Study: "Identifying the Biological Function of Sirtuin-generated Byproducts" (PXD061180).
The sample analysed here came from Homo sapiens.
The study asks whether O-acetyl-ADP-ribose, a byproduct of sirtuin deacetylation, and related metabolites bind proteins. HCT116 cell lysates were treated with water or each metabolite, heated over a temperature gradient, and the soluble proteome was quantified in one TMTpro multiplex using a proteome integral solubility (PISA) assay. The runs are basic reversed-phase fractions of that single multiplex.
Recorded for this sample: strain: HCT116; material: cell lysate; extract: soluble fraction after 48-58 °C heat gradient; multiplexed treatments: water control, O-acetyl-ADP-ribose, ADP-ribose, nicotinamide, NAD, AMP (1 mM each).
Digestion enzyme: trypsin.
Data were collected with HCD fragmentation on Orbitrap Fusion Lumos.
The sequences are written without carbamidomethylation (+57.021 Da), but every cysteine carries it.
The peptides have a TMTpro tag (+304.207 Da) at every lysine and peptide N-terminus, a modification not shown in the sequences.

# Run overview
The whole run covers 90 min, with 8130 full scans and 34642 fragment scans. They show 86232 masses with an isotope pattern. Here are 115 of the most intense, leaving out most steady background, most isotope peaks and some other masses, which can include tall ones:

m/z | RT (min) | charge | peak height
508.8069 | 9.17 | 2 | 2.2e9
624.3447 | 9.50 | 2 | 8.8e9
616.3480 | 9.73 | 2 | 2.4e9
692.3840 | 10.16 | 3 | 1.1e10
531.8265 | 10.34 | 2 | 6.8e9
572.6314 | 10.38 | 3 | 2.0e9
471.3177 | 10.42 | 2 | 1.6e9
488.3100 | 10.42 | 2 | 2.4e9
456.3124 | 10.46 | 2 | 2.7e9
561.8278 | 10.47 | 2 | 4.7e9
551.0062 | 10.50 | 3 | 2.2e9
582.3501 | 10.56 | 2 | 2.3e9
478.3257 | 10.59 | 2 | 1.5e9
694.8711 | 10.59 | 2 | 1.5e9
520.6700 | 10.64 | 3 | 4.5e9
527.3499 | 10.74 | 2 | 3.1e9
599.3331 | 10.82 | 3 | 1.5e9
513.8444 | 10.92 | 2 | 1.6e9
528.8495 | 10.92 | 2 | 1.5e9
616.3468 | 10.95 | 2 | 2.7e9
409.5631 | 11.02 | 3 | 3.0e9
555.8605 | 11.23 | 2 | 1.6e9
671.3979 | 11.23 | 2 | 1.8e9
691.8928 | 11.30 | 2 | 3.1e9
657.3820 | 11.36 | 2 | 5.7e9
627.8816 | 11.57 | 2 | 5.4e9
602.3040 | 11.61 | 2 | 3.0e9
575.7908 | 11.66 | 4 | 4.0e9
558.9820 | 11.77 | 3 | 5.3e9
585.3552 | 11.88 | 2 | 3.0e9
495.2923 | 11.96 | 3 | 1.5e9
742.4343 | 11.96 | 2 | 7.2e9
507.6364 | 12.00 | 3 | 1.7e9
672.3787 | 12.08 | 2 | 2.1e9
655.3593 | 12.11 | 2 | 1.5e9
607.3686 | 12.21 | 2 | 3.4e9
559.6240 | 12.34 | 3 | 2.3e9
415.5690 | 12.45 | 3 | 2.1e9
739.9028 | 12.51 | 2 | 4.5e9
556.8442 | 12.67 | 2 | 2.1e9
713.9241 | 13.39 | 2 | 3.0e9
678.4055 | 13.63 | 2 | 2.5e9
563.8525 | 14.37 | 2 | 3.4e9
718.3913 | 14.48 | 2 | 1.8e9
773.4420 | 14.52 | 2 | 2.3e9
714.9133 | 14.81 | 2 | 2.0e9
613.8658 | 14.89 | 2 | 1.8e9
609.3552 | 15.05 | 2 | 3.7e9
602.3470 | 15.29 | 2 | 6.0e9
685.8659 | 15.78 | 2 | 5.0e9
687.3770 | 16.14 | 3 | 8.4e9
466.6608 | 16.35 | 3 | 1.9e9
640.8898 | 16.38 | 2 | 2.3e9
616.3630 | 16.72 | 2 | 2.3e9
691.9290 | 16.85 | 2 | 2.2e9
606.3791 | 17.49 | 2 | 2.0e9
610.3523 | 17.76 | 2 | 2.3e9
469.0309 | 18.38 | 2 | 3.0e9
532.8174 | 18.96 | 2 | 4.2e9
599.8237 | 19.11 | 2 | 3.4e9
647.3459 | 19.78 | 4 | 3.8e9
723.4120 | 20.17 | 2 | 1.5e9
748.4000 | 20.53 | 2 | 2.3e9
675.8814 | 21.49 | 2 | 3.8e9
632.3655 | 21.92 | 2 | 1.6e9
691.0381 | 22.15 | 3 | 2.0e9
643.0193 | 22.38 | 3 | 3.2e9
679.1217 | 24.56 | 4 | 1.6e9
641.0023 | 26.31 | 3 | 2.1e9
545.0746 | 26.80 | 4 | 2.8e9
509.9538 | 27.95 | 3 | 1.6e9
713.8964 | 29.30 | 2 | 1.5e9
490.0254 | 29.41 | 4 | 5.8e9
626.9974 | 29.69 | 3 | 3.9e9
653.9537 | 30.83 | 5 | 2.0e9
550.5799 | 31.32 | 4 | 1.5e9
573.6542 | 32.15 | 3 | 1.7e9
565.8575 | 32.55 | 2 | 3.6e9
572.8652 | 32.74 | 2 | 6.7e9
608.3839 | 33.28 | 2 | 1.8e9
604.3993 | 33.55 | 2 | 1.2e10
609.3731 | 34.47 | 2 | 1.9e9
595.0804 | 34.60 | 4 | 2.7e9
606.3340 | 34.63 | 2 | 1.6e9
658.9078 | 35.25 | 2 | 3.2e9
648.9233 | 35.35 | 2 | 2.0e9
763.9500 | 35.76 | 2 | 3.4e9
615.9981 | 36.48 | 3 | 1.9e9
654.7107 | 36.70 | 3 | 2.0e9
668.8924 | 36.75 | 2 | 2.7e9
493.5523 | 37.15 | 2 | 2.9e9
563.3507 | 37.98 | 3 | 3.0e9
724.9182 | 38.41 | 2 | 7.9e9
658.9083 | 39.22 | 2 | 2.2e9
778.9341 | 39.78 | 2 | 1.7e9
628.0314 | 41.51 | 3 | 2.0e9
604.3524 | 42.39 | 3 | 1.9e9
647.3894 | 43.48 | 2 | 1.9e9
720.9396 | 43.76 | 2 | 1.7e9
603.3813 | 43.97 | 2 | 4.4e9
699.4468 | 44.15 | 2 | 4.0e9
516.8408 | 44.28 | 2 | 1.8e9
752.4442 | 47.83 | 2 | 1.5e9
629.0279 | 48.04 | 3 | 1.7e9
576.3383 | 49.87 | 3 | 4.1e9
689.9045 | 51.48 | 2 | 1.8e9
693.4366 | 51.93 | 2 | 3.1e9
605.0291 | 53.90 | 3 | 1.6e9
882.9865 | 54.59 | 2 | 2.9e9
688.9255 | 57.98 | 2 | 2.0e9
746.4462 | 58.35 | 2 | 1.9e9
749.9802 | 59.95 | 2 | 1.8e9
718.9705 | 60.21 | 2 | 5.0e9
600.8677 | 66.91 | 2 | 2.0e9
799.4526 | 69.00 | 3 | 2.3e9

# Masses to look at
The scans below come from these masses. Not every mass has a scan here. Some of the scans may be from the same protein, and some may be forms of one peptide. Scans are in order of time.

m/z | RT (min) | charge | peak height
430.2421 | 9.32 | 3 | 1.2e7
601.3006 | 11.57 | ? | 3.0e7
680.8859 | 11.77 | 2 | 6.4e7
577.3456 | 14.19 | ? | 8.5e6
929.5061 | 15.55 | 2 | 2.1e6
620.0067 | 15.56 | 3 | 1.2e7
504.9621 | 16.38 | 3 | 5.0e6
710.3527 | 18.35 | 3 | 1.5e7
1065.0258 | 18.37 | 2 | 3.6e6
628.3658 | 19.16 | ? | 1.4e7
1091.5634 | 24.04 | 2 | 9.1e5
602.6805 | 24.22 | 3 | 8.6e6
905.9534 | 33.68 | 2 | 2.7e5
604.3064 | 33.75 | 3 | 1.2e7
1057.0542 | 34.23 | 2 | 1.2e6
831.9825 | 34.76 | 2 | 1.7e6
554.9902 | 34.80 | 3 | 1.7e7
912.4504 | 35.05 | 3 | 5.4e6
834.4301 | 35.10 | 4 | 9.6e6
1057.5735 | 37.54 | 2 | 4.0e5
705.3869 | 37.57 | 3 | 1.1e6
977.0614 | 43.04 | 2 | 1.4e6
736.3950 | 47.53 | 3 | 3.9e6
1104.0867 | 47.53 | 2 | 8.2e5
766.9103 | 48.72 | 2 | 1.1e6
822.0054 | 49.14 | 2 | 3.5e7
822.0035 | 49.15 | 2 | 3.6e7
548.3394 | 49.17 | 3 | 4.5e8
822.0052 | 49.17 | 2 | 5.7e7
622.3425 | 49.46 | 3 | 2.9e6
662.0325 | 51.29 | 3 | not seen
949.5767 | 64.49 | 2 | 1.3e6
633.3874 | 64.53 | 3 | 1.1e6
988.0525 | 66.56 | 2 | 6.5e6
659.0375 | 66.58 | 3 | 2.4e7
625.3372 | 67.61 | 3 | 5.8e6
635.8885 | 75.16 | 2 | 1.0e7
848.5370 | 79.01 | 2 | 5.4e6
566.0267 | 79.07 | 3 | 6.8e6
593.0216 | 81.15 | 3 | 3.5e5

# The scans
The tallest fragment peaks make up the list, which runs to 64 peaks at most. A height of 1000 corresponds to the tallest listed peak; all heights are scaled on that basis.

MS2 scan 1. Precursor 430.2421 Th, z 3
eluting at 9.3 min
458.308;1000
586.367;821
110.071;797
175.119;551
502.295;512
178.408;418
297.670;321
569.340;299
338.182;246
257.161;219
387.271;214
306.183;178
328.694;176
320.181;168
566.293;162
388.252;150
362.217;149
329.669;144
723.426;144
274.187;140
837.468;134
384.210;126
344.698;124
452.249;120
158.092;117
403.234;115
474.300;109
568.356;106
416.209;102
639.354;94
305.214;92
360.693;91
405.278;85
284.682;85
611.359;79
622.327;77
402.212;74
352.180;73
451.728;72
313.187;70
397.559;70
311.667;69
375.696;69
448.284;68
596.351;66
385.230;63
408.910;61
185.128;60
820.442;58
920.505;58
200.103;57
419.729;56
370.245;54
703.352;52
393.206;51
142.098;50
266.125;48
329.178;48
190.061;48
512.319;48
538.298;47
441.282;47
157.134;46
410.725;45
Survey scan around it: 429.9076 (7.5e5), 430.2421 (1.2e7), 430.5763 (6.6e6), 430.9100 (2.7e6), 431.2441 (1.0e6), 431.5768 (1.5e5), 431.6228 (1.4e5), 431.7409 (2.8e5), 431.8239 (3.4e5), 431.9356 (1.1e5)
Proposed peptides: {"M[+15.9949]NHQALVR": "firm, 99%"}
Protein: Golgi-resident adenosine 3',5'-bisphosphate 3'-phosphatase (BPNT2, Q9NX62)
Assignments: Imm-H (110.071), internal AL-CO (157.134), y(1)-NH3 (158.092), y(1) (175.119), internal AL (185.128), internal QA (200.103), y(2)-NH3 (257.161), internal HQ (266.125), y(2) (274.187), intact tag (305.214), internal QAL (313.187), b(3)++ (352.180), y(6)++ (362.217), y(3)-NH3 (370.245), y(3) (387.271), precursor-CH4SO+++ (408.910), y(7)-NH3++ (410.725), b(4)++ (416.209), y(4)-NH3 (441.282), b(5)++ (451.728), b(1) (452.249), y(4) (458.308), b(2)-CH4SO (502.295), a(2) (538.298), b(2) (566.293), y(5)-NH3 (569.340), y(5) (586.367), b(3)-CH4SO (639.354), b(3) (703.352), y(6) (723.426), y(7)-NH3 (820.442), y(7) (837.468)

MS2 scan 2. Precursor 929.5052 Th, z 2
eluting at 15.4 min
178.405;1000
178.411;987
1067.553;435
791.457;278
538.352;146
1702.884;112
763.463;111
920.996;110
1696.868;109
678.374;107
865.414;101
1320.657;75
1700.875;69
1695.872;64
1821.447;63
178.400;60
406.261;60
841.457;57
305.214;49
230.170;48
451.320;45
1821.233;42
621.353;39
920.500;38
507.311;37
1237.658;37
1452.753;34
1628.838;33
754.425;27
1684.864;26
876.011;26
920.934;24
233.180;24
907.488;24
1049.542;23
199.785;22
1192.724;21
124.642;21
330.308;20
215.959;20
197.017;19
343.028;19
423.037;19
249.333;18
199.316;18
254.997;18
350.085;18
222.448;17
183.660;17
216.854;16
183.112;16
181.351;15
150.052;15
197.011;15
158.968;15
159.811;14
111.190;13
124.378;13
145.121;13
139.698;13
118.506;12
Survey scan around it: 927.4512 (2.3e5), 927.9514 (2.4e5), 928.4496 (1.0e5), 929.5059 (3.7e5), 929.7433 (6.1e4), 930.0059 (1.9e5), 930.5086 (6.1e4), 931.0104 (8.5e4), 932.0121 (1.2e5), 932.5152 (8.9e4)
Proposed peptides: {"TTNGLPESTDSK": "firm, 99%"}
Protein: Serine/threonine-protein phosphatase 4 regulatory subunit 2 (PPP4R2, Q9NY27)
Assignments: intact tag (305.214), b(1) (406.261), y(1) (451.320), b(2) (507.311), y(2) (538.352), b(3) (621.353), b(4) (678.374), y(4) (754.425), a(5) (763.463), b(5) (791.457), y(5) (841.457), precursor-H2O++ (920.500), precursor-NH3++ (920.996), y(7)-H2O (1049.542), y(7) (1067.553), y(9) (1237.658), b(10) (1320.657), y(11) (1452.753)

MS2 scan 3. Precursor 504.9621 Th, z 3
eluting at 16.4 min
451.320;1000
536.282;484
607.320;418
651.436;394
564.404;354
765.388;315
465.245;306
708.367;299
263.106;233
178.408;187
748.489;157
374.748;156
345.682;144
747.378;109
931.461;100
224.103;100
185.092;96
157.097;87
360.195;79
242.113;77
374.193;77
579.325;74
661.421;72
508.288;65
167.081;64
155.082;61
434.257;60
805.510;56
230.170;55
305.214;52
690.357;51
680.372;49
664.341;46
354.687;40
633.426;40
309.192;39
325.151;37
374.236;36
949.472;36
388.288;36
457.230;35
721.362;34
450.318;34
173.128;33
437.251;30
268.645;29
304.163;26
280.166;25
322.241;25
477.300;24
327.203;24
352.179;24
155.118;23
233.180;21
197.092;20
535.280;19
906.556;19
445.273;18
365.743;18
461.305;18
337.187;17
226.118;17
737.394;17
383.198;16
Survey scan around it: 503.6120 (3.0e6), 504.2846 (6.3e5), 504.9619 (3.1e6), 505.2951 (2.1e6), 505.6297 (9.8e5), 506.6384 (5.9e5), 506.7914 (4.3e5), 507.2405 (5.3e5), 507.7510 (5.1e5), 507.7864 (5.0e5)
Proposed peptides: {"CAATGPSIK": "firm, 99%"}
Protein: Small ribosomal subunit protein RACK1 (RACK1, P63244)
Assignments: internal GP (155.082), internal PS-CO (157.097), internal PS-H2O (167.081), internal PS (185.092), internal GPS-H2O (224.103), internal GPS (242.113), intact tag (305.214), y(4)-H2O++ (365.743), y(4)++ (374.748), a(1) (437.251), y(6)-NH3++ (445.273), y(1) (451.320), b(1) (465.245), a(2) (508.288), b(2) (536.282), y(2) (564.404), a(3) (579.325), b(3) (607.320), y(3)-H2O (633.426), y(3) (651.436), a(4) (680.372), b(4)-H2O (690.357), b(4) (708.367), a(5) (737.394), b(5)-H2O (747.378), y(4) (748.489), b(5) (765.388), y(5) (805.510), y(6) (906.556), b(7)-H2O (931.461), b(7) (949.472)

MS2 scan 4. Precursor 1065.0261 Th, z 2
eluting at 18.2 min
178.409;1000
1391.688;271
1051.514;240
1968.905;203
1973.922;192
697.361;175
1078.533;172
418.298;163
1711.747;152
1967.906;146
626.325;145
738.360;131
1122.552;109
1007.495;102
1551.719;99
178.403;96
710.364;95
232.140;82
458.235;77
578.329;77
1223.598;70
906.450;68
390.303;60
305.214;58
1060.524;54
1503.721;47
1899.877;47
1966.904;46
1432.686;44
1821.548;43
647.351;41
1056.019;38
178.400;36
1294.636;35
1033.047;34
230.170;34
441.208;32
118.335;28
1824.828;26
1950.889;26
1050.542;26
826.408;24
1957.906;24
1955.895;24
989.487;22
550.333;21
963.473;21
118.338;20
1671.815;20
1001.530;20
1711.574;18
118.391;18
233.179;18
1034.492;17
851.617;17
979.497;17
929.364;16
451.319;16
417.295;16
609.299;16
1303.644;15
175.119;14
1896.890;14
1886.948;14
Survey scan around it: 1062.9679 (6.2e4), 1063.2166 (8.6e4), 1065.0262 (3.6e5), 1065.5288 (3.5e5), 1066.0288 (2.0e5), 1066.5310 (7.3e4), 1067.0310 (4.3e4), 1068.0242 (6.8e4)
Proposed peptides: {"LCCPATAPQEAPAPEGR": "firm, 99%"}
Protein: Zinc finger protein 428 (ZNF428, Q96B54)
Assignments: y(1) (175.119), y(2) (232.140), intact tag (305.214), a(1) (390.303), b(1) (418.298), y(4)-NH3 (441.208), y(4) (458.235), a(2) (550.333), b(2) (578.329), y(6)-NH3 (609.299), y(6) (626.325), y(7) (697.361), a(3) (710.364), b(3) (738.360), y(8) (826.408), b(5) (906.450), a(6) (979.497), b(6)-H2O (989.487), b(6) (1007.495), y(10)-NH3 (1034.492), a(7) (1050.542), y(10) (1051.514), precursor-H2O++ (1056.019), b(7)-H2O (1060.524), b(7) (1078.533), y(11) (1122.552), y(12) (1223.598), y(13) (1294.636), b(9) (1303.644), y(14) (1391.688), b(10) (1432.686), b(11) (1503.721), y(15) (1551.719), b(13) (1671.815), y(16) (1711.747)

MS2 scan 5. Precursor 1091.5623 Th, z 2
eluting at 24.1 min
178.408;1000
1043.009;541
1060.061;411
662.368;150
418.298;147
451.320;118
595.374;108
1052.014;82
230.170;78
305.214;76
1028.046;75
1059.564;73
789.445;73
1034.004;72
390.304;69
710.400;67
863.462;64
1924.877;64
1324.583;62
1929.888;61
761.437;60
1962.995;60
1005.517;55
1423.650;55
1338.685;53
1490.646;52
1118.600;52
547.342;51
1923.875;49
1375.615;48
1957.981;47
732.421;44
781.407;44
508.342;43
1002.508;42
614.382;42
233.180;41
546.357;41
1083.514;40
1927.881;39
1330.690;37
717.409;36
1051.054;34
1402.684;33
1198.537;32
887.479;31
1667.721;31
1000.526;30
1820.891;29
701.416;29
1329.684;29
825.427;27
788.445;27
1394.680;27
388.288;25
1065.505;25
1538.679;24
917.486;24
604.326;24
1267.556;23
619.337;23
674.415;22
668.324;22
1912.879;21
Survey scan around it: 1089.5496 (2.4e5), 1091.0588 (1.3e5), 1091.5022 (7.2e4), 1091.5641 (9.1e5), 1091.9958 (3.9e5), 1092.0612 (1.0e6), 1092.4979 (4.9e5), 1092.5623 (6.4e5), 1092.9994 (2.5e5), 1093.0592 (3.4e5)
Proposed peptides: {"LQQDSEIM[+15.9949]ESSYK": "good, 90%"}
Protein: GPI-anchor transamidase (PIGK, Q92643)
Assignments: intact tag (305.214), a(1) (390.304), b(1) (418.298), y(1) (451.320), b(2) (546.357), y(2) (614.382), b(3) (674.415), y(3) (701.416), y(4) (788.445), b(4) (789.445), y(5) (917.486), y(6)-CH4SO (1000.526), b(6) (1005.517), precursor-CH4SO++ (1059.564), b(7) (1118.600), y(9)-CH4SO (1329.684), y(9)-CH4SO 13C (1330.690), b(9) (1394.680)

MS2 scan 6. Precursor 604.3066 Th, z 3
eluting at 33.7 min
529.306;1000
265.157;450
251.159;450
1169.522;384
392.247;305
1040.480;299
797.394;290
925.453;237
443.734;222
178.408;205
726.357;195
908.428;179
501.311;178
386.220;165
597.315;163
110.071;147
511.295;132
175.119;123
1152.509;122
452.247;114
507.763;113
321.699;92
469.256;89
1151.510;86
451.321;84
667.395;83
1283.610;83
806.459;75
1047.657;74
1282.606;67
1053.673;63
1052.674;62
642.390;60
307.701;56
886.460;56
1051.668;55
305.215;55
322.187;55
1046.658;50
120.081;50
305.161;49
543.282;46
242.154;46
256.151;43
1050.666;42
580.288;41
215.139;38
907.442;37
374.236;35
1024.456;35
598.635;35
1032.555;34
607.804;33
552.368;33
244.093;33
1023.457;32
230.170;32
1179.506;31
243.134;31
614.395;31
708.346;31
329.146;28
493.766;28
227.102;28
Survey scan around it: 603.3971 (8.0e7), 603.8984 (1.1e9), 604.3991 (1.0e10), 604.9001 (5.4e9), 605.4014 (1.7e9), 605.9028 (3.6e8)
Proposed peptides: {"SHIEDQAEQFFR": "firm, 99%"}
Protein: GPI-anchor transamidase (PIGK, Q92643)
Assignments: Imm-H (110.071), Imm-F (120.081), y(1) (175.119), internal IE-CO (215.139), internal IE (243.134), internal DQ (244.093), b(2)-H2O++ (256.151), b(2)++ (265.157), y(2)-NH3 (305.161), intact tag (305.215), b(3)++ (321.699), y(2) (322.187), internal QAE (329.146), b(4)++ (386.220), b(1) (392.247), b(5)++ (443.734), y(3) (469.256), a(2) (501.311), b(6)++ (507.763), b(2)-H2O (511.295), b(2) (529.306), b(7)++ (543.282), y(4)-NH3 (580.288), y(4) (597.315), precursor-NH3+++ (598.635), b(8)++ (607.804), a(3) (614.395), b(3) (642.390), y(5)-H2O (708.346), y(5) (726.357), y(6) (797.394), b(5) (886.460), y(7)-H2O (907.442), y(7)-NH3 (908.428), y(7) (925.453), y(8)-NH3 (1023.457), y(8)-NH3 13C (1024.456), y(8) (1040.480), y(9)-H2O (1151.510), y(9)-H2O 13C (1152.509), y(9) (1169.522), y(10) (1282.606), y(10) 13C (1283.610)

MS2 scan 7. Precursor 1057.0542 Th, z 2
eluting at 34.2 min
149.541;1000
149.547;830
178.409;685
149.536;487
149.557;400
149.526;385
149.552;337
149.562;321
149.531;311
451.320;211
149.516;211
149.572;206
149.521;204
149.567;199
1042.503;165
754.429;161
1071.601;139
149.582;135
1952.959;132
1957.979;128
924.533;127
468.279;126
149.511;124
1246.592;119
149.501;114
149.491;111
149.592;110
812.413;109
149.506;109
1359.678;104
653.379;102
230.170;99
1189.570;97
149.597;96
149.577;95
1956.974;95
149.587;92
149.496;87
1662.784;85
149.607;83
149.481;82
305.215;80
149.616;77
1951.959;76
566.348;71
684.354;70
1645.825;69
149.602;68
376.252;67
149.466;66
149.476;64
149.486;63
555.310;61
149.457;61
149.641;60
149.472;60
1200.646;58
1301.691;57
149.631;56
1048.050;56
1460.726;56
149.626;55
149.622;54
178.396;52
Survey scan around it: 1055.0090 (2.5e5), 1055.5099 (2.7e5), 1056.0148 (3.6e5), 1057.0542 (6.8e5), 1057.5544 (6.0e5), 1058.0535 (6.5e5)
Proposed peptides: {"YSEQTEFGITSDK": "firm, 99%"}
Protein: Inhibitor of nuclear factor kappa-B kinase subunit beta (IKBKB, O14920)
Assignments: intact tag (305.215), y(1) (451.320), b(1) (468.279), b(2) (555.310), y(2) (566.348), y(3) (653.379), b(3) (684.354), y(4) (754.429), b(4) (812.413), y(6) (924.533), b(6) (1042.503), precursor-H2O++ (1048.050), y(7) (1071.601), b(7) (1189.570), y(8) (1200.646), b(8) (1246.592), y(9) (1301.691), b(9) (1359.678), b(10) (1460.726), y(12) (1645.825), b(12) (1662.784)

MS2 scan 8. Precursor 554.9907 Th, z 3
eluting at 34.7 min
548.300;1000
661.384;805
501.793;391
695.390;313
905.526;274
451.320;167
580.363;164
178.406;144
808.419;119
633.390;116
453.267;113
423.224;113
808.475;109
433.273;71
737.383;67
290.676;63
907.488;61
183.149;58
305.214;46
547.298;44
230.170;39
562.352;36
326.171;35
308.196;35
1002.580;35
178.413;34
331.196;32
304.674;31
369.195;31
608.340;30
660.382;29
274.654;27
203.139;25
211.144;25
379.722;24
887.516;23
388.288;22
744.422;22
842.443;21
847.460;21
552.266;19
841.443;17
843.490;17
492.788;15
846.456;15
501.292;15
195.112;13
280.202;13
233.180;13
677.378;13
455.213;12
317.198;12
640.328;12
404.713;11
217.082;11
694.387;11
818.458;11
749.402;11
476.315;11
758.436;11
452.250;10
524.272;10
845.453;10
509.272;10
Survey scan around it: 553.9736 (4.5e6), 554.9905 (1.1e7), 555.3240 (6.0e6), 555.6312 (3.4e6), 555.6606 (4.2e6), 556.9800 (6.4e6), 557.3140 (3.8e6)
Proposed peptides: {"QDLPPLDEK": "firm, 99%"}
Protein: Heat shock 70 kDa protein 4L (HSPA4L, O95757)
Assignments: internal LP-CO (183.149), internal PP (195.112), internal LP (211.144), intact tag (305.214), internal LPP (308.196), internal DLP (326.171), internal DLPP (423.224), b(1) (433.273), y(1) (451.320), y(5)++ (453.267), internal PLDE (455.213), y(6)-H2O++ (492.788), y(6)++ (501.793), b(2) (548.300), internal PPLDE (552.266), y(2)-H2O (562.352), y(2) (580.363), a(3) (633.390), b(3) (661.384), y(3)-H2O (677.378), y(3) (695.390), b(4) (758.436), y(4) (808.475), y(5)-H2O (887.516), y(5) (905.526), y(6) (1002.580)

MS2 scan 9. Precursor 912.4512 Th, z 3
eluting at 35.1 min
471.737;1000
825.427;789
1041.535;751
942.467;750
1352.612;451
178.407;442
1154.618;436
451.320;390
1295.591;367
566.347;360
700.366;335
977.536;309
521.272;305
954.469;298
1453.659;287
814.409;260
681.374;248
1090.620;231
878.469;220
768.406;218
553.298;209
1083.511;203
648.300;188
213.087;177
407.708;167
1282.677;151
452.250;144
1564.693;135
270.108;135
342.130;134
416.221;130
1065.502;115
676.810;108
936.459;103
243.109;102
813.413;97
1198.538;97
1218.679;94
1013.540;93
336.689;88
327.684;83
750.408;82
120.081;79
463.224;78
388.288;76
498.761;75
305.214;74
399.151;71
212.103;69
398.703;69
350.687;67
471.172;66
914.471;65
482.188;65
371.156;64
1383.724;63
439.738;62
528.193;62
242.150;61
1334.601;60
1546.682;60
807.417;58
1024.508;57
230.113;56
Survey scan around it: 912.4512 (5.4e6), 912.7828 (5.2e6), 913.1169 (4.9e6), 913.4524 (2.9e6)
Proposed peptides: {"M[+15.9949]TFNQVIQTGPDEEGSDDK": "firm, 99%"}
Protein: Importin-7 (IPO7, O95373)
Assignments: Imm-F (120.081), internal QT-H2O (212.103), internal PD (213.087), internal QT (230.113), internal IQ (242.150), internal NQ (243.109), internal GPD (270.108), intact tag (305.214), internal PDE (342.130), internal TGPD (371.156), internal GPDE (399.151), y(1) (451.320), b(1) (452.250), internal PDEE (471.172), internal PDEEG (528.193), b(2) (553.298), y(2) (566.347), y(9)++ (648.300), y(10)++ (676.810), y(3) (681.374), b(3) (700.366), b(4)-CH4SO (750.408), y(4) (768.406), y(5)-H2O (807.417), b(4) (814.409), y(5) (825.427), b(5)-CH4SO (878.469), a(5) (914.471), y(6)-H2O (936.459), b(5) (942.467), y(6) (954.469), b(6)-CH4SO (977.536), a(6) (1013.540), b(6)-NH3 (1024.508), b(6) (1041.535), y(7)-H2O (1065.502), y(7) (1083.511), b(7)-CH4SO (1090.620), b(7) (1154.618), y(8) (1198.538), b(8)-CH4SO (1218.679), b(8) (1282.677), y(9) (1295.591), y(10)-H2O (1334.601), y(10) (1352.612), b(9) (1383.724), y(11) (1453.659), y(12)-NH3 (1564.693)

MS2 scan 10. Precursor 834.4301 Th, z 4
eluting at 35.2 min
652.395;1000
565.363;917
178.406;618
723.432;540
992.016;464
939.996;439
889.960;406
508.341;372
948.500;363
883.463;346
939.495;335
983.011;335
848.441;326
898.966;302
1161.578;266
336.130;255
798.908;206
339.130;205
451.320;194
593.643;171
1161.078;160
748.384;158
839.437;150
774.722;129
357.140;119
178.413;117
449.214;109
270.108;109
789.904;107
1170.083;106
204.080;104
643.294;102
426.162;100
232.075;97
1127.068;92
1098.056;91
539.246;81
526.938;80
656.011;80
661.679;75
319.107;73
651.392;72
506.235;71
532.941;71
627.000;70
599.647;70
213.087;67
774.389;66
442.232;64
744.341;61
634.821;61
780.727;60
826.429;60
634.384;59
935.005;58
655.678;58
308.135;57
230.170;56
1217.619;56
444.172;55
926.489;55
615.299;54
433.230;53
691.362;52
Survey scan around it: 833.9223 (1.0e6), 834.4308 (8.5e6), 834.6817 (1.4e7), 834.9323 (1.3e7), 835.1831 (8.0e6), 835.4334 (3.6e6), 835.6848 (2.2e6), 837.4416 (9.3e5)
Proposed peptides: {"TN[-17.0265]HIGHTGYLNTVTVSPDGSLCASGGK": "fair, 65%"}
Protein: Small ribosomal subunit protein RACK1 (RACK1, P63244), if the peptide is right
Assignments: internal CA-CO (204.080), internal PD (213.087), internal CA (232.075), internal PDG (270.108), internal CAS (319.107), internal SPDG (357.140), y(6)-H2O++ (433.230), y(6)++ (442.232), y(1) (451.320), y(2) (508.341), b(12)+++ (532.941), y(3) (565.363), b(14)+++ (599.647), y(4)-H2O (634.384), b(9)++ (634.821), y(4) (652.395), b(16)+++ (661.679), b(10)++ (691.362), y(5) (723.432), b(11)++ (748.384), b(12)-H2O++ (789.904), b(12)++ (798.908), b(13)-H2O++ (839.437), b(13)++ (848.441), y(6) (883.463), b(14)-H2O++ (889.960), b(14)++ (898.966), b(15)-H2O++ (939.495), b(15)-NH3++ (939.996), b(15)++ (948.500), b(16)-H2O++ (983.011), b(16)++ (992.016), b(18)++ (1098.056), b(20)-H2O++ (1161.078), b(20)-NH3++ (1161.578), b(20)++ (1170.083), b(21)-H2O++ (1217.619)

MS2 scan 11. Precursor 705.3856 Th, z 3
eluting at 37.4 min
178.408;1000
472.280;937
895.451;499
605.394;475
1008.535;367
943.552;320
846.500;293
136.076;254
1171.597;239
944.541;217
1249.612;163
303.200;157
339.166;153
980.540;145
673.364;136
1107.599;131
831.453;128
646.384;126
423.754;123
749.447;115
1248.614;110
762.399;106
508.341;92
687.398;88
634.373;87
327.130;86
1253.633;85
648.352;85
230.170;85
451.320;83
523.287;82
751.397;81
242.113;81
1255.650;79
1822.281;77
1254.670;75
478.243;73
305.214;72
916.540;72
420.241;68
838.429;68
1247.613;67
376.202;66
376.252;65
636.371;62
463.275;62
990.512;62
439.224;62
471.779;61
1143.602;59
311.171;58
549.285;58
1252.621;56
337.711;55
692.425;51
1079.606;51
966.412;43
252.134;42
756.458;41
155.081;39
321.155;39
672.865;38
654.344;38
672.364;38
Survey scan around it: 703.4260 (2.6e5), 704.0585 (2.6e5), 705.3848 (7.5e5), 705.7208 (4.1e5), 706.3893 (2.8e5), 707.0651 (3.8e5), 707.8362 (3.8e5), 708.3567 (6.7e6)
Proposed peptides: {"AM[+15.9949]LDSGIYPPGSPGK": "firm, 99%"}
Protein: SNARE-associated protein Snapin (SNAPIN, O95295)
Assignments: Imm-Y (136.076), internal PG (155.081), internal PGS (242.113), internal PPG (252.134), y(3)++ (303.200), intact tag (305.214), y(4)-H2O++ (337.711), internal PPGS (339.166), b(1) (376.252), y(6)++ (423.754), y(1) (451.320), y(7)-H2O++ (463.275), y(7)++ (472.280), y(2) (508.341), b(2) (523.287), y(3) (605.394), b(3) (636.371), b(4)-CH4SO (687.398), y(4) (692.425), y(5) (749.447), b(4) (751.397), b(6)-CH4SO (831.453), b(5) (838.429), y(6) (846.500), b(6) (895.451), y(7) (943.552), b(7)-CH4SO (944.541), a(7) (980.540), b(7) (1008.535), b(8)-CH4SO (1107.599), a(8) (1143.602), b(8) (1171.597)

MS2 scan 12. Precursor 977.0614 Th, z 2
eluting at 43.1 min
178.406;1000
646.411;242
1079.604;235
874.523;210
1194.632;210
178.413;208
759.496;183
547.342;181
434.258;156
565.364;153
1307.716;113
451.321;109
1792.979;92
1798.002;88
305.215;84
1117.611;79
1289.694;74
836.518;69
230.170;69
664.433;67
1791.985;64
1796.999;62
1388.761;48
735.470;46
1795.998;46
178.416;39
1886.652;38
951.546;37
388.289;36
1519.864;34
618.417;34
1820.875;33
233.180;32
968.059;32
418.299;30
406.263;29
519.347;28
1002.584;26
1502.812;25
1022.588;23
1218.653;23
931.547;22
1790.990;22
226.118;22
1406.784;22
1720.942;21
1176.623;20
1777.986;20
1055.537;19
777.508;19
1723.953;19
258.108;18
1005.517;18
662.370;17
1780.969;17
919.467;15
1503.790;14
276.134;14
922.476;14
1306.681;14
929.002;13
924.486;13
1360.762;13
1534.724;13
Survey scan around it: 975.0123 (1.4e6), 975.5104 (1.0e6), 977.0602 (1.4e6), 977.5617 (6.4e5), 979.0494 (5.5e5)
Proposed peptides: {"ELVLN[+0.9840]GADTAVNK": "firm, 99%"}
Protein: Probable E3 ubiquitin-protein ligase HERC4 (HERC4, Q5GLZ8)
Assignments: intact tag (305.215), a(1) (406.263), b(1) (434.258), y(1) (451.321), a(2) (519.347), b(2) (547.342), y(2) (565.364), a(3) (618.417), b(3) (646.411), y(3) (664.433), y(4) (735.470), b(4) (759.496), y(5) (836.518), b(5) (874.523), b(6) (931.547), y(6) (951.546), precursor-H2O++ (968.059), b(7) (1002.584), y(7) (1022.588), y(8) (1079.604), b(8) (1117.611), y(9)-H2O (1176.623), y(9) (1194.632), b(9) (1218.653), b(10) (1289.694), y(10) (1307.716), a(11) (1360.762), b(11) (1388.761), y(11) (1406.784), b(12) (1502.812), y(12) (1519.864)

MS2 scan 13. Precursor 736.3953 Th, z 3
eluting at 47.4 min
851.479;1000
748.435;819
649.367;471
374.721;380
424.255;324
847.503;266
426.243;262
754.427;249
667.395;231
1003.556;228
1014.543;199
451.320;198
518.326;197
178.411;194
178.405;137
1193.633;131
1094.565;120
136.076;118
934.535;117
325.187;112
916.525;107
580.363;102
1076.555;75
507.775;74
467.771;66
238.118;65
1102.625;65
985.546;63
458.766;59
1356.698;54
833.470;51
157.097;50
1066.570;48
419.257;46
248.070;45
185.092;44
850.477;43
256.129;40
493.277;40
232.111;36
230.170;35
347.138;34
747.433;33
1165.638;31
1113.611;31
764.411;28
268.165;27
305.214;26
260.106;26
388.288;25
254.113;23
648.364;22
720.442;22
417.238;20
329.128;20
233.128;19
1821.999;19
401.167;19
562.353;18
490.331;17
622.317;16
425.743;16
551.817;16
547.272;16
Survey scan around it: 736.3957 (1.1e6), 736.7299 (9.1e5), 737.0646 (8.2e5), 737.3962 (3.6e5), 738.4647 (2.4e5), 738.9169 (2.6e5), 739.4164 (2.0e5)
Proposed peptides: {"NVMVVSCVYPSSEK": "firm, 99%"}
Protein: Serine/threonine-protein phosphatase 4 regulatory subunit 2 (PPP4R2, Q9NY27)
Assignments: Imm-Y (136.076), internal PS-CO (157.097), internal PS (185.092), internal CV-CO (232.111), internal SC (248.070), internal CV (260.106), intact tag (305.214), internal VSC-H2O (329.128), internal VSC (347.138), internal PSSE (401.167), y(5)-H2O++ (417.238), b(1) (419.257), y(5)++ (426.243), y(1) (451.320), a(2) (490.331), y(6)++ (507.775), b(2) (518.326), y(2)-H2O (562.353), y(2) (580.363), b(3) (649.367), y(3) (667.395), a(4) (720.442), b(4) (748.435), y(4) (754.427), y(5)-H2O (833.470), b(5) (847.503), y(5) (851.479), b(6)-H2O (916.525), b(6) (934.535), y(6) (1014.543), a(7) (1066.570), b(7)-H2O (1076.555), b(7) (1094.565), y(7) (1113.611), a(8) (1165.638), b(8) (1193.633), b(9) (1356.698)

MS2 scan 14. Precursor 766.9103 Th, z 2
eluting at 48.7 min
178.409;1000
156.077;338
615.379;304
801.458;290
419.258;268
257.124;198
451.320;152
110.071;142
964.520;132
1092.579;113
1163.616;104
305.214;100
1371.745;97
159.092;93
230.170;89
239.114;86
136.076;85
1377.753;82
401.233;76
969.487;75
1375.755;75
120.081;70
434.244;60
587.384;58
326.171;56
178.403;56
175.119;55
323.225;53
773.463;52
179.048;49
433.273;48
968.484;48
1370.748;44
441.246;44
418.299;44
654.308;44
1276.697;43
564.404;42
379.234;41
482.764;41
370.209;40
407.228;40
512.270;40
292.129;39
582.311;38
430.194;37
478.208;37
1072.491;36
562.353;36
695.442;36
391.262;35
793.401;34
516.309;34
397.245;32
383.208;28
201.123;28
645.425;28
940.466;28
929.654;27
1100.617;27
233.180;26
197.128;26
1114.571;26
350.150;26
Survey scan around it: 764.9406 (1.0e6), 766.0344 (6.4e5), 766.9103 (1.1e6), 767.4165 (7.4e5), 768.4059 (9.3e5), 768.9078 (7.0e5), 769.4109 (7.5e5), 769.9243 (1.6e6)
Proposed peptides: {"NPVWYQALTH": "firm, 99%"}
Protein: Importin-7 (IPO7, O95373)
Assignments: Imm-H (110.071), Imm-Y (136.076), y(1) (156.077), Imm-W (159.092), internal PV (197.128), y(2)-H2O (239.114), y(2) (257.124), internal YQ (292.129), intact tag (305.214), internal WY (350.150), y(3) (370.209), internal PVW (383.208), a(1) (391.262), b(1) (419.258), y(4) (441.246), internal WYQ (478.208), b(2) (516.309), a(3) (587.384), b(3) (615.379), a(4) (773.463), b(4) (801.458), b(5) (964.520), b(6) (1092.579), y(9) (1114.571), b(7) (1163.616), b(8) (1276.697), b(9) (1377.753)

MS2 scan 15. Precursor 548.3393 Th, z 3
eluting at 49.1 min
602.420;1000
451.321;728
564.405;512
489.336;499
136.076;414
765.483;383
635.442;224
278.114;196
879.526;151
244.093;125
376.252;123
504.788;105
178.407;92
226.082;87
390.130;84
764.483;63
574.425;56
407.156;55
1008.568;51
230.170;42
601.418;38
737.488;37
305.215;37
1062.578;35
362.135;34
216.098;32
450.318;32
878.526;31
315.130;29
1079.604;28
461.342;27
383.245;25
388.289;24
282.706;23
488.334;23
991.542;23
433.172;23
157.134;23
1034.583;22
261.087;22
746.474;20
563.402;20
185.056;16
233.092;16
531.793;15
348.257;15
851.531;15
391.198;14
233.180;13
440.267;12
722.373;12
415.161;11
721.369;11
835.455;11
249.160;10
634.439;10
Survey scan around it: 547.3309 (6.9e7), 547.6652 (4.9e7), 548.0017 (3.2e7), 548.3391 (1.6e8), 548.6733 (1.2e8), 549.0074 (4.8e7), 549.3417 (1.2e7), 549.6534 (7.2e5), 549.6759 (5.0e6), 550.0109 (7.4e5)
Proposed peptides: {"ALIYNEALK": "firm, 99%"}
Protein: Protein S100-A6 (S100A6, P06703)
Assignments: Imm-Y (136.076), internal NE-CO (216.098), internal NE-H2O (226.082), internal NE (244.093), internal YN (278.114), y(2)++ (282.706), intact tag (305.215), internal NEA (315.130), a(1) (348.257), b(1) (376.252), internal IYN (391.198), internal YNE (407.156), y(1) (451.321), a(2) (461.342), b(2) (489.336), y(2) (564.405), a(3) (574.425), b(3) (602.420), y(3) (635.442), a(4) (737.488), y(4)-H2O (746.474), y(4) (764.483), b(4) (765.483), a(5) (851.531), y(5) (878.526), b(5) (879.526), b(6)-NH3 (991.542), b(6) (1008.568), b(7)-NH3 (1062.578), b(7) (1079.604)

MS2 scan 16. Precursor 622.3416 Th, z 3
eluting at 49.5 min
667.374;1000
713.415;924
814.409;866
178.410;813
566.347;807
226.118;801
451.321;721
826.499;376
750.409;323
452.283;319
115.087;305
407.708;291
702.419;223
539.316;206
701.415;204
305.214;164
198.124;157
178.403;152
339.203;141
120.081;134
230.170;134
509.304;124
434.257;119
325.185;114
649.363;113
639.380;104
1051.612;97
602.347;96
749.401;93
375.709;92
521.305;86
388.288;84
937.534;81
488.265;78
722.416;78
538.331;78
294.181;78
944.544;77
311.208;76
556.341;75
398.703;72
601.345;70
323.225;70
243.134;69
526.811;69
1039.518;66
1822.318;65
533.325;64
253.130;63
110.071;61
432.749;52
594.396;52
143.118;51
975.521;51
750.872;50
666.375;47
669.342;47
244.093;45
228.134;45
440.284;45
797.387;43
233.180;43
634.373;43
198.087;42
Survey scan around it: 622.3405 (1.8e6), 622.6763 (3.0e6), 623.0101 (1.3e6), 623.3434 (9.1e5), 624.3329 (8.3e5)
Proposed peptides: {"FSQM[+15.9949]PQIFDK": "firm, 99%"}
Protein: Cdc42-interacting protein 4 (TRIP10, Q15642)
Assignments: Imm-F (120.081), internal PQ-CO (198.124), internal PQ (226.118), intact tag (305.214), internal PQI (339.203), y(1) (451.321), b(1) (452.283), b(2)-H2O (521.305), b(2) (539.316), y(2) (566.347), a(3) (639.380), b(3)-H2O (649.363), b(3) (667.374), y(3) (713.415), b(4)-CH4SO (750.409), b(4)-NH3 (797.387), b(4) (814.409), y(4) (826.499), y(5)-NH3 (937.534), b(6)-CH4SO (975.521), b(6) (1039.518), y(6) (1051.612)

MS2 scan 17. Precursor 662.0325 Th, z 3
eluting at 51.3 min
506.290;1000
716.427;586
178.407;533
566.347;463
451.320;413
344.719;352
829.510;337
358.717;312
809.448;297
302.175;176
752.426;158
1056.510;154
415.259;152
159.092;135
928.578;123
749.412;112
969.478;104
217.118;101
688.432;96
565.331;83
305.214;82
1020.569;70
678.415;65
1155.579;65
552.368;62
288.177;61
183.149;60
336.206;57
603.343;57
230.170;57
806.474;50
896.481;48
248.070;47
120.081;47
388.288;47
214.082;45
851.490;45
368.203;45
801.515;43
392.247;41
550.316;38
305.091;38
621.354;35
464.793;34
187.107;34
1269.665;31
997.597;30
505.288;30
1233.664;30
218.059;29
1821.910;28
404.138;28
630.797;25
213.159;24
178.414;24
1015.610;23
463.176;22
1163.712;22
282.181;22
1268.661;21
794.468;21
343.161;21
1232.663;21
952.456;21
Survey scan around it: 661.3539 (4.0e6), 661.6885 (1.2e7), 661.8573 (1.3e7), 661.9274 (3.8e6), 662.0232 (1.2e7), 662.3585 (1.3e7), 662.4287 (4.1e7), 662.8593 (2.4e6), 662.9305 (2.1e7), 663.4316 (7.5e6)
Proposed peptides: {"SNPIIVSCGWDK": "firm, 99%"}
Protein: Small ribosomal subunit protein RACK1 (RACK1, P63244)
Assignments: Imm-W (159.092), internal VS (187.107), internal IV (213.159), internal CG (218.059), internal SC (248.070), internal SCG (305.091), intact tag (305.214), y(3)-NH3++ (368.203), b(1) (392.247), internal CGW (404.138), y(1) (451.320), b(2) (506.290), y(2) (566.347), b(3) (603.343), a(4) (688.432), b(4) (716.427), y(3) (752.426), a(5) (801.515), y(4) (809.448), b(5) (829.510), b(6) (928.578), y(5)-NH3 (952.456), y(5) (969.478), b(7)-H2O (997.597), b(7) (1015.610), y(6) (1056.510), y(7) (1155.579), b(9) (1232.663), b(9) 13C (1233.664), y(8) (1268.661), y(8) 13C (1269.665)

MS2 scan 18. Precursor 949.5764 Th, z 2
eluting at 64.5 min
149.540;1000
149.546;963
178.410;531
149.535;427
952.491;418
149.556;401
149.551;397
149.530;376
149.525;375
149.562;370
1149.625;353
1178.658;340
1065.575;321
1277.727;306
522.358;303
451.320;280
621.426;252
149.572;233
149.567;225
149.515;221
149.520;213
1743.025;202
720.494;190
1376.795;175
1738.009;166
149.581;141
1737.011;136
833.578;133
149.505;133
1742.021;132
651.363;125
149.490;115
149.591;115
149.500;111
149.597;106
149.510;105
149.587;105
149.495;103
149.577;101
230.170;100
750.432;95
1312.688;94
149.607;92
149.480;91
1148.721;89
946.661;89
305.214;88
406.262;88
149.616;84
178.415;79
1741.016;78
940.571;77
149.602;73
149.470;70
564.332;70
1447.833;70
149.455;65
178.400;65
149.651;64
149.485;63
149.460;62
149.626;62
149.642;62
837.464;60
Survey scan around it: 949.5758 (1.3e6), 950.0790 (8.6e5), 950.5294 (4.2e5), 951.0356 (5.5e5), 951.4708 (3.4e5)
Proposed peptides: {"TSASVSDIIVVAK": "firm, 99%"}
Protein: Transmembrane protein 98 (TMEM98, Q9Y2Y6)
Assignments: intact tag (305.214), b(1) (406.262), y(1) (451.320), y(2) (522.358), b(3) (564.332), y(3) (621.426), b(4) (651.363), y(4) (720.494), b(5) (750.432), y(5) (833.578), b(6) (837.464), precursor-H2O++ (940.571), y(6) (946.661), b(7) (952.491), b(8) (1065.575), y(8) (1148.721), b(9) (1178.658), b(10) (1277.727), b(11) (1376.795), b(12) (1447.833)

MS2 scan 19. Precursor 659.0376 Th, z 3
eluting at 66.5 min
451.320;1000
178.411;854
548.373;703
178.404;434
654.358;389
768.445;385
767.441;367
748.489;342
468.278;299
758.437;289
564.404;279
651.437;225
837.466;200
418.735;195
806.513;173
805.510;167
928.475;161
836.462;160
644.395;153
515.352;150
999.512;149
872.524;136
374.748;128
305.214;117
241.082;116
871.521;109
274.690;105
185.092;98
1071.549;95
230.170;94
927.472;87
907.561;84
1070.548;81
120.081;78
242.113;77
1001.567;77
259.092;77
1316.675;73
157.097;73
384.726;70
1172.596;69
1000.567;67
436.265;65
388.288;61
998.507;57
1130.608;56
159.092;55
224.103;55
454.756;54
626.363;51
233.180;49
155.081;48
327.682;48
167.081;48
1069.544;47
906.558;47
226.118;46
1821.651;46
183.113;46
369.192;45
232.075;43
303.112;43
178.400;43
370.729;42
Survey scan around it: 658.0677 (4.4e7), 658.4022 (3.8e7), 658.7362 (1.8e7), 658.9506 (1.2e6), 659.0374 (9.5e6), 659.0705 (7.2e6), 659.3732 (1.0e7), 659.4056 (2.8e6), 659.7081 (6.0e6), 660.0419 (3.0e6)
Relative to scan 3, the neutral mass is about 462.23 Da heavier. Shared peaks include scan 3's y(1), y(2), y(3), y(4), y(4)++, y(5) and y(6). Moved by the same mass: that scan's b(1) to 927.472 (b(4) here), b(2) to 998.507 (b(5) here), b(3) to 1069.544 (b(6) here).
Proposed peptides: {"YWLCAATGPSIK": "firm, 99%"}
Protein: Small ribosomal subunit protein RACK1 (RACK1, P63244)
Assignments: Imm-W (159.092), internal GPS-H2O (224.103), internal GPS (242.113), internal CAA (303.112), intact tag (305.214), y(4)++ (374.748), y(1) (451.320), b(1) (468.278), y(2) (564.404), a(2) (626.363), y(3) (651.437), b(2) (654.358), y(4) (748.489), b(3) (767.441), y(5) (805.510), y(5) 13C (806.513), y(6) (906.558), b(4) (927.472), b(5) (998.507), b(6) (1069.544)

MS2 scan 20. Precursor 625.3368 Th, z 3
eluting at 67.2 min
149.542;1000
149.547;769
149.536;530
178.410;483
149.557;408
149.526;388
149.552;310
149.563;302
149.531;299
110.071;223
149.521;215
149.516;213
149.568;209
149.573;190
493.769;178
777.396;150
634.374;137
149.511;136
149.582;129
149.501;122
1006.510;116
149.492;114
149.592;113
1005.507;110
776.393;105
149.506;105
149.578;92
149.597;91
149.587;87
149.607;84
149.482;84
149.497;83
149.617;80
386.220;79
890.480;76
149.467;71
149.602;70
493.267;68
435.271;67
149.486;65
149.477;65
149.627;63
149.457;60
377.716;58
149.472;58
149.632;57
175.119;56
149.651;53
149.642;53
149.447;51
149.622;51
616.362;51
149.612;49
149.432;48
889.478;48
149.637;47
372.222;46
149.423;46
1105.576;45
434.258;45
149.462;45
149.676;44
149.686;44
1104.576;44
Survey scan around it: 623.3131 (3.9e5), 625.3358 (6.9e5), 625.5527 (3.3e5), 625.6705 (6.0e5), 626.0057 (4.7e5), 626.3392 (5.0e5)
Proposed peptides: {"ELSHVDLPEDFLR": "good, 90%"}
Protein: Protein PRR14L (PRR14L, Q5THK1)
Assignments: Imm-H (110.071), y(1) (175.119), b(4)++ (386.220), b(1) (434.258), y(3) (435.271), b(6)++ (493.267), b(3)-H2O (616.362), b(3) (634.374), y(6) (776.393), y(7) (889.478)

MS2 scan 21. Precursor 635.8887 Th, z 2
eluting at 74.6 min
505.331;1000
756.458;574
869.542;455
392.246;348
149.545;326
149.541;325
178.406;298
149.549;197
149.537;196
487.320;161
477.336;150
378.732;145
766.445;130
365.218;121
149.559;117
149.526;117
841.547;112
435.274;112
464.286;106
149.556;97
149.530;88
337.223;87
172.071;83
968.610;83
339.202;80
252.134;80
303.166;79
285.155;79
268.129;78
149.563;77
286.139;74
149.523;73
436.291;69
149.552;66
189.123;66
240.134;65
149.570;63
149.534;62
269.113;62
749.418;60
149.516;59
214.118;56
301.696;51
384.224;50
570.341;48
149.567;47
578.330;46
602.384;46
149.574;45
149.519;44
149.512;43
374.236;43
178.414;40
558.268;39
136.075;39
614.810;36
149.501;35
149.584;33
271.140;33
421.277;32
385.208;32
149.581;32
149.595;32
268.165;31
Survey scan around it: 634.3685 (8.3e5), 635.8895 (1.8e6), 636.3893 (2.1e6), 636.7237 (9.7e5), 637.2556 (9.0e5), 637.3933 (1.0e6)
Proposed peptides: {"SIPPGLVNGL": "firm, 99%"}
Protein: BH3-interacting domain death agonist (BID, P55957)
Assignments: internal NG (172.071), y(2) (189.123), internal VN (214.118), internal PPG (252.134), internal PGL (268.165), internal VNG (271.140), y(3)-H2O (285.155), y(3)-NH3 (286.139), y(3) (303.166), internal IPPG (365.218), y(4)-H2O (384.224), y(4)-NH3 (385.208), b(1) (392.246), internal PPGLV (464.286), a(2) (477.336), b(2)-H2O (487.320), b(2) (505.331), internal PPGLVN (578.330), b(3) (602.384), y(8)-NH3 (749.418), b(5) (756.458), y(8) (766.445), a(6) (841.547), b(6) (869.542), b(7) (968.610)

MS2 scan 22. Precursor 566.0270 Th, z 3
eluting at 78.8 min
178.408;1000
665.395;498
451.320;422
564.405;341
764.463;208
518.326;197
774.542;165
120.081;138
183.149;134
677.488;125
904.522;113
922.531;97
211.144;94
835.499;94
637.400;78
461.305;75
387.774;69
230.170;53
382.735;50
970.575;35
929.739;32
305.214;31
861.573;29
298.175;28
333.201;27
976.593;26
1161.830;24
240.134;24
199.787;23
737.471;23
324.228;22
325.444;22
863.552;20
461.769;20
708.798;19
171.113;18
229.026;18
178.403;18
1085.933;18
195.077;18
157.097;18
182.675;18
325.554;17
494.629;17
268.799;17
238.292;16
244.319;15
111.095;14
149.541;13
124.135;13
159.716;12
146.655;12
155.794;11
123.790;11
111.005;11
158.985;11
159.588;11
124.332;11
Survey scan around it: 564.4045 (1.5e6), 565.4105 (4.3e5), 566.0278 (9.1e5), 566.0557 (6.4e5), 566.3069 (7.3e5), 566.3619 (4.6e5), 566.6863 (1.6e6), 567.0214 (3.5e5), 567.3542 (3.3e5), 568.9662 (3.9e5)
Proposed peptides: {"GVGFVASPLLK": "firm, 99%"}
Protein: Arylsulfatase B (ARSB, P15848)
Assignments: Imm-F (120.081), internal VG (157.097), internal VA (171.113), internal PL-CO (183.149), internal PL (211.144), internal SPL (298.175), intact tag (305.214), internal PLL (324.228), y(4)++ (387.774), y(1) (451.320), b(2) (461.305), b(3) (518.326), y(2) (564.405), a(4) (637.400), b(4) (665.395), y(3) (677.488), b(5) (764.463), y(4) (774.542), b(6) (835.499), y(5) (861.573), b(7)-H2O (904.522), b(7) (922.531)

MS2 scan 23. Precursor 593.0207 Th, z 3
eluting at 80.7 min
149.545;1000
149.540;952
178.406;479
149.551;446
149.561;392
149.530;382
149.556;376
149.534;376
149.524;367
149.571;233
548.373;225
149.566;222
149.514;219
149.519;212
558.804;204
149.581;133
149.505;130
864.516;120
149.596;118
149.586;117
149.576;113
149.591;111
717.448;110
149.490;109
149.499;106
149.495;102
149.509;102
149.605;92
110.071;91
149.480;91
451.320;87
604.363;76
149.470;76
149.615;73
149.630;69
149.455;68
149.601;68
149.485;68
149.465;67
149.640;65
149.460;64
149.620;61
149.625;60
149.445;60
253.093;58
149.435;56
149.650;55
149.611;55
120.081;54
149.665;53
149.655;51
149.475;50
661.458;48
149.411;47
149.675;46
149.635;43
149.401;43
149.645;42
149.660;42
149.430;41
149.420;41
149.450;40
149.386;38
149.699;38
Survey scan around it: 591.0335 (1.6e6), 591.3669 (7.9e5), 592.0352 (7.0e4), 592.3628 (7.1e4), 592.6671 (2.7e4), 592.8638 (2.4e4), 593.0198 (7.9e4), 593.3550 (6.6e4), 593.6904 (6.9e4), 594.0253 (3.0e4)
Proposed peptides: {"LGELFHDLPK": "good, 90%"}
Protein: Solute carrier family 26 member 6 (SLC26A6, Q9BXS9)
Assignments: Imm-H (110.071), Imm-F (120.081), y(1) (451.320), y(2) (548.373), b(7)++ (558.804), b(3) (604.363), y(3) (661.458), b(4) (717.448), b(5) (864.516)

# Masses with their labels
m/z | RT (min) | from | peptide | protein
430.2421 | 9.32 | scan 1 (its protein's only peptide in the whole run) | M[+15.9949]NHQALVR | BPNT2 (rests on one peptide)
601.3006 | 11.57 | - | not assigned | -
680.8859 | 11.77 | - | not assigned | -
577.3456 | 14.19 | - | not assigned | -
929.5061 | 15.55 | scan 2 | TTNGLPESTDSK | PPP4R2
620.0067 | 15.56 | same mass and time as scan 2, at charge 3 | TTNGLPESTDSK | PPP4R2
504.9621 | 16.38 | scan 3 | CAATGPSIK | RACK1
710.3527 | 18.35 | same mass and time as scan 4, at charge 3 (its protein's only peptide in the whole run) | LCCPATAPQEAPAPEGR | ZNF428 (rests on one peptide)
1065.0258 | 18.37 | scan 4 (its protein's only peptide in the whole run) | LCCPATAPQEAPAPEGR | ZNF428 (rests on one peptide)
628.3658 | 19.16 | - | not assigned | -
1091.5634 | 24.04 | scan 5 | LQQDSEIM[+15.9949]ESSYK | PIGK
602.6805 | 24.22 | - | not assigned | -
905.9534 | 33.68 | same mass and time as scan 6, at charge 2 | SHIEDQAEQFFR | PIGK
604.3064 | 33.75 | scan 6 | SHIEDQAEQFFR | PIGK
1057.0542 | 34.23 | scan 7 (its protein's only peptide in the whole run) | YSEQTEFGITSDK | IKBKB (rests on one peptide)
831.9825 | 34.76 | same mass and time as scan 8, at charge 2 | QDLPPLDEK | HSPA4L
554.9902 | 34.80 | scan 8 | QDLPPLDEK | HSPA4L
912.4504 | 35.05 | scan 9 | M[+15.9949]TFNQVIQTGPDEEGSDDK | IPO7
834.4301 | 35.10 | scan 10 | TN[-17.0265]HIGHTGYLNTVTVSPDGSLCASGGK (uncertain) | RACK1, if the peptide is right
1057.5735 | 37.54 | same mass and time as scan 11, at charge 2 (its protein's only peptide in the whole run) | AM[+15.9949]LDSGIYPPGSPGK | SNAPIN (rests on one peptide)
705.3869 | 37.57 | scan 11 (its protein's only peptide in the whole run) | AM[+15.9949]LDSGIYPPGSPGK | SNAPIN (rests on one peptide)
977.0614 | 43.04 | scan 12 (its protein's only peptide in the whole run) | ELVLN[+0.9840]GADTAVNK | HERC4 (rests on one peptide)
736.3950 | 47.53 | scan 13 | NVMVVSCVYPSSEK | PPP4R2
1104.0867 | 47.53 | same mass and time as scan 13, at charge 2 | NVMVVSCVYPSSEK | PPP4R2
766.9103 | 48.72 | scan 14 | NPVWYQALTH | IPO7
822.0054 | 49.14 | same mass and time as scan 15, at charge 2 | ALIYNEALK | S100A6
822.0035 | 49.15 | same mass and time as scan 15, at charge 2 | ALIYNEALK | S100A6
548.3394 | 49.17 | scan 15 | ALIYNEALK | S100A6
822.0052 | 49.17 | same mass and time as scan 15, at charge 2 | ALIYNEALK | S100A6
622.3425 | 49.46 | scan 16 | FSQM[+15.9949]PQIFDK | TRIP10
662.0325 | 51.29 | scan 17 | SNPIIVSCGWDK | RACK1
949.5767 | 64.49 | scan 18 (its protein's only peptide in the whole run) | TSASVSDIIVVAK | TMEM98 (rests on one peptide)
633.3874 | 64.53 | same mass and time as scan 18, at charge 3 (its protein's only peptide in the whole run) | TSASVSDIIVVAK | TMEM98 (rests on one peptide)
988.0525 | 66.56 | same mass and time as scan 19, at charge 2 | YWLCAATGPSIK | RACK1
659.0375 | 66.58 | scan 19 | YWLCAATGPSIK | RACK1
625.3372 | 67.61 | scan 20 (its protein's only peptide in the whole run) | ELSHVDLPEDFLR | PRR14L (rests on one peptide)
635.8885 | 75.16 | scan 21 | SIPPGLVNGL | BID
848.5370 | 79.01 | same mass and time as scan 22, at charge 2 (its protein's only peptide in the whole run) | GVGFVASPLLK | ARSB (rests on one peptide)
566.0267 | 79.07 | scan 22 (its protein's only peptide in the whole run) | GVGFVASPLLK | ARSB (rests on one peptide)
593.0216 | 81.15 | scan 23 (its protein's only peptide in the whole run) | LGELFHDLPK | SLC26A6 (rests on one peptide)

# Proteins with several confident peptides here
- Scans 2 and 13: 2 peptides of Serine/threonine-protein phosphatase 4 regulatory subunit 2 (PPP4R2, Q9NY27). These scans cover residues 128-141 and 189-200 of its 417 residues.
- Scans 3, 17 and 19: 3 peptides of Small ribosomal subunit protein RACK1 (RACK1, P63244). These scans cover residues 161-172 and 246-257 of its 317 residues. Scan 10 may belong here too.
- Scans 5 and 6: 2 peptides of GPI-anchor transamidase (PIGK, Q92643). These scans cover residues 28-39 and 319-331 of its 395 residues.
- Scans 9 and 14: 2 peptides of Importin-7 (IPO7, O95373). These scans cover residues 586-604 and 973-982 of its 1038 residues.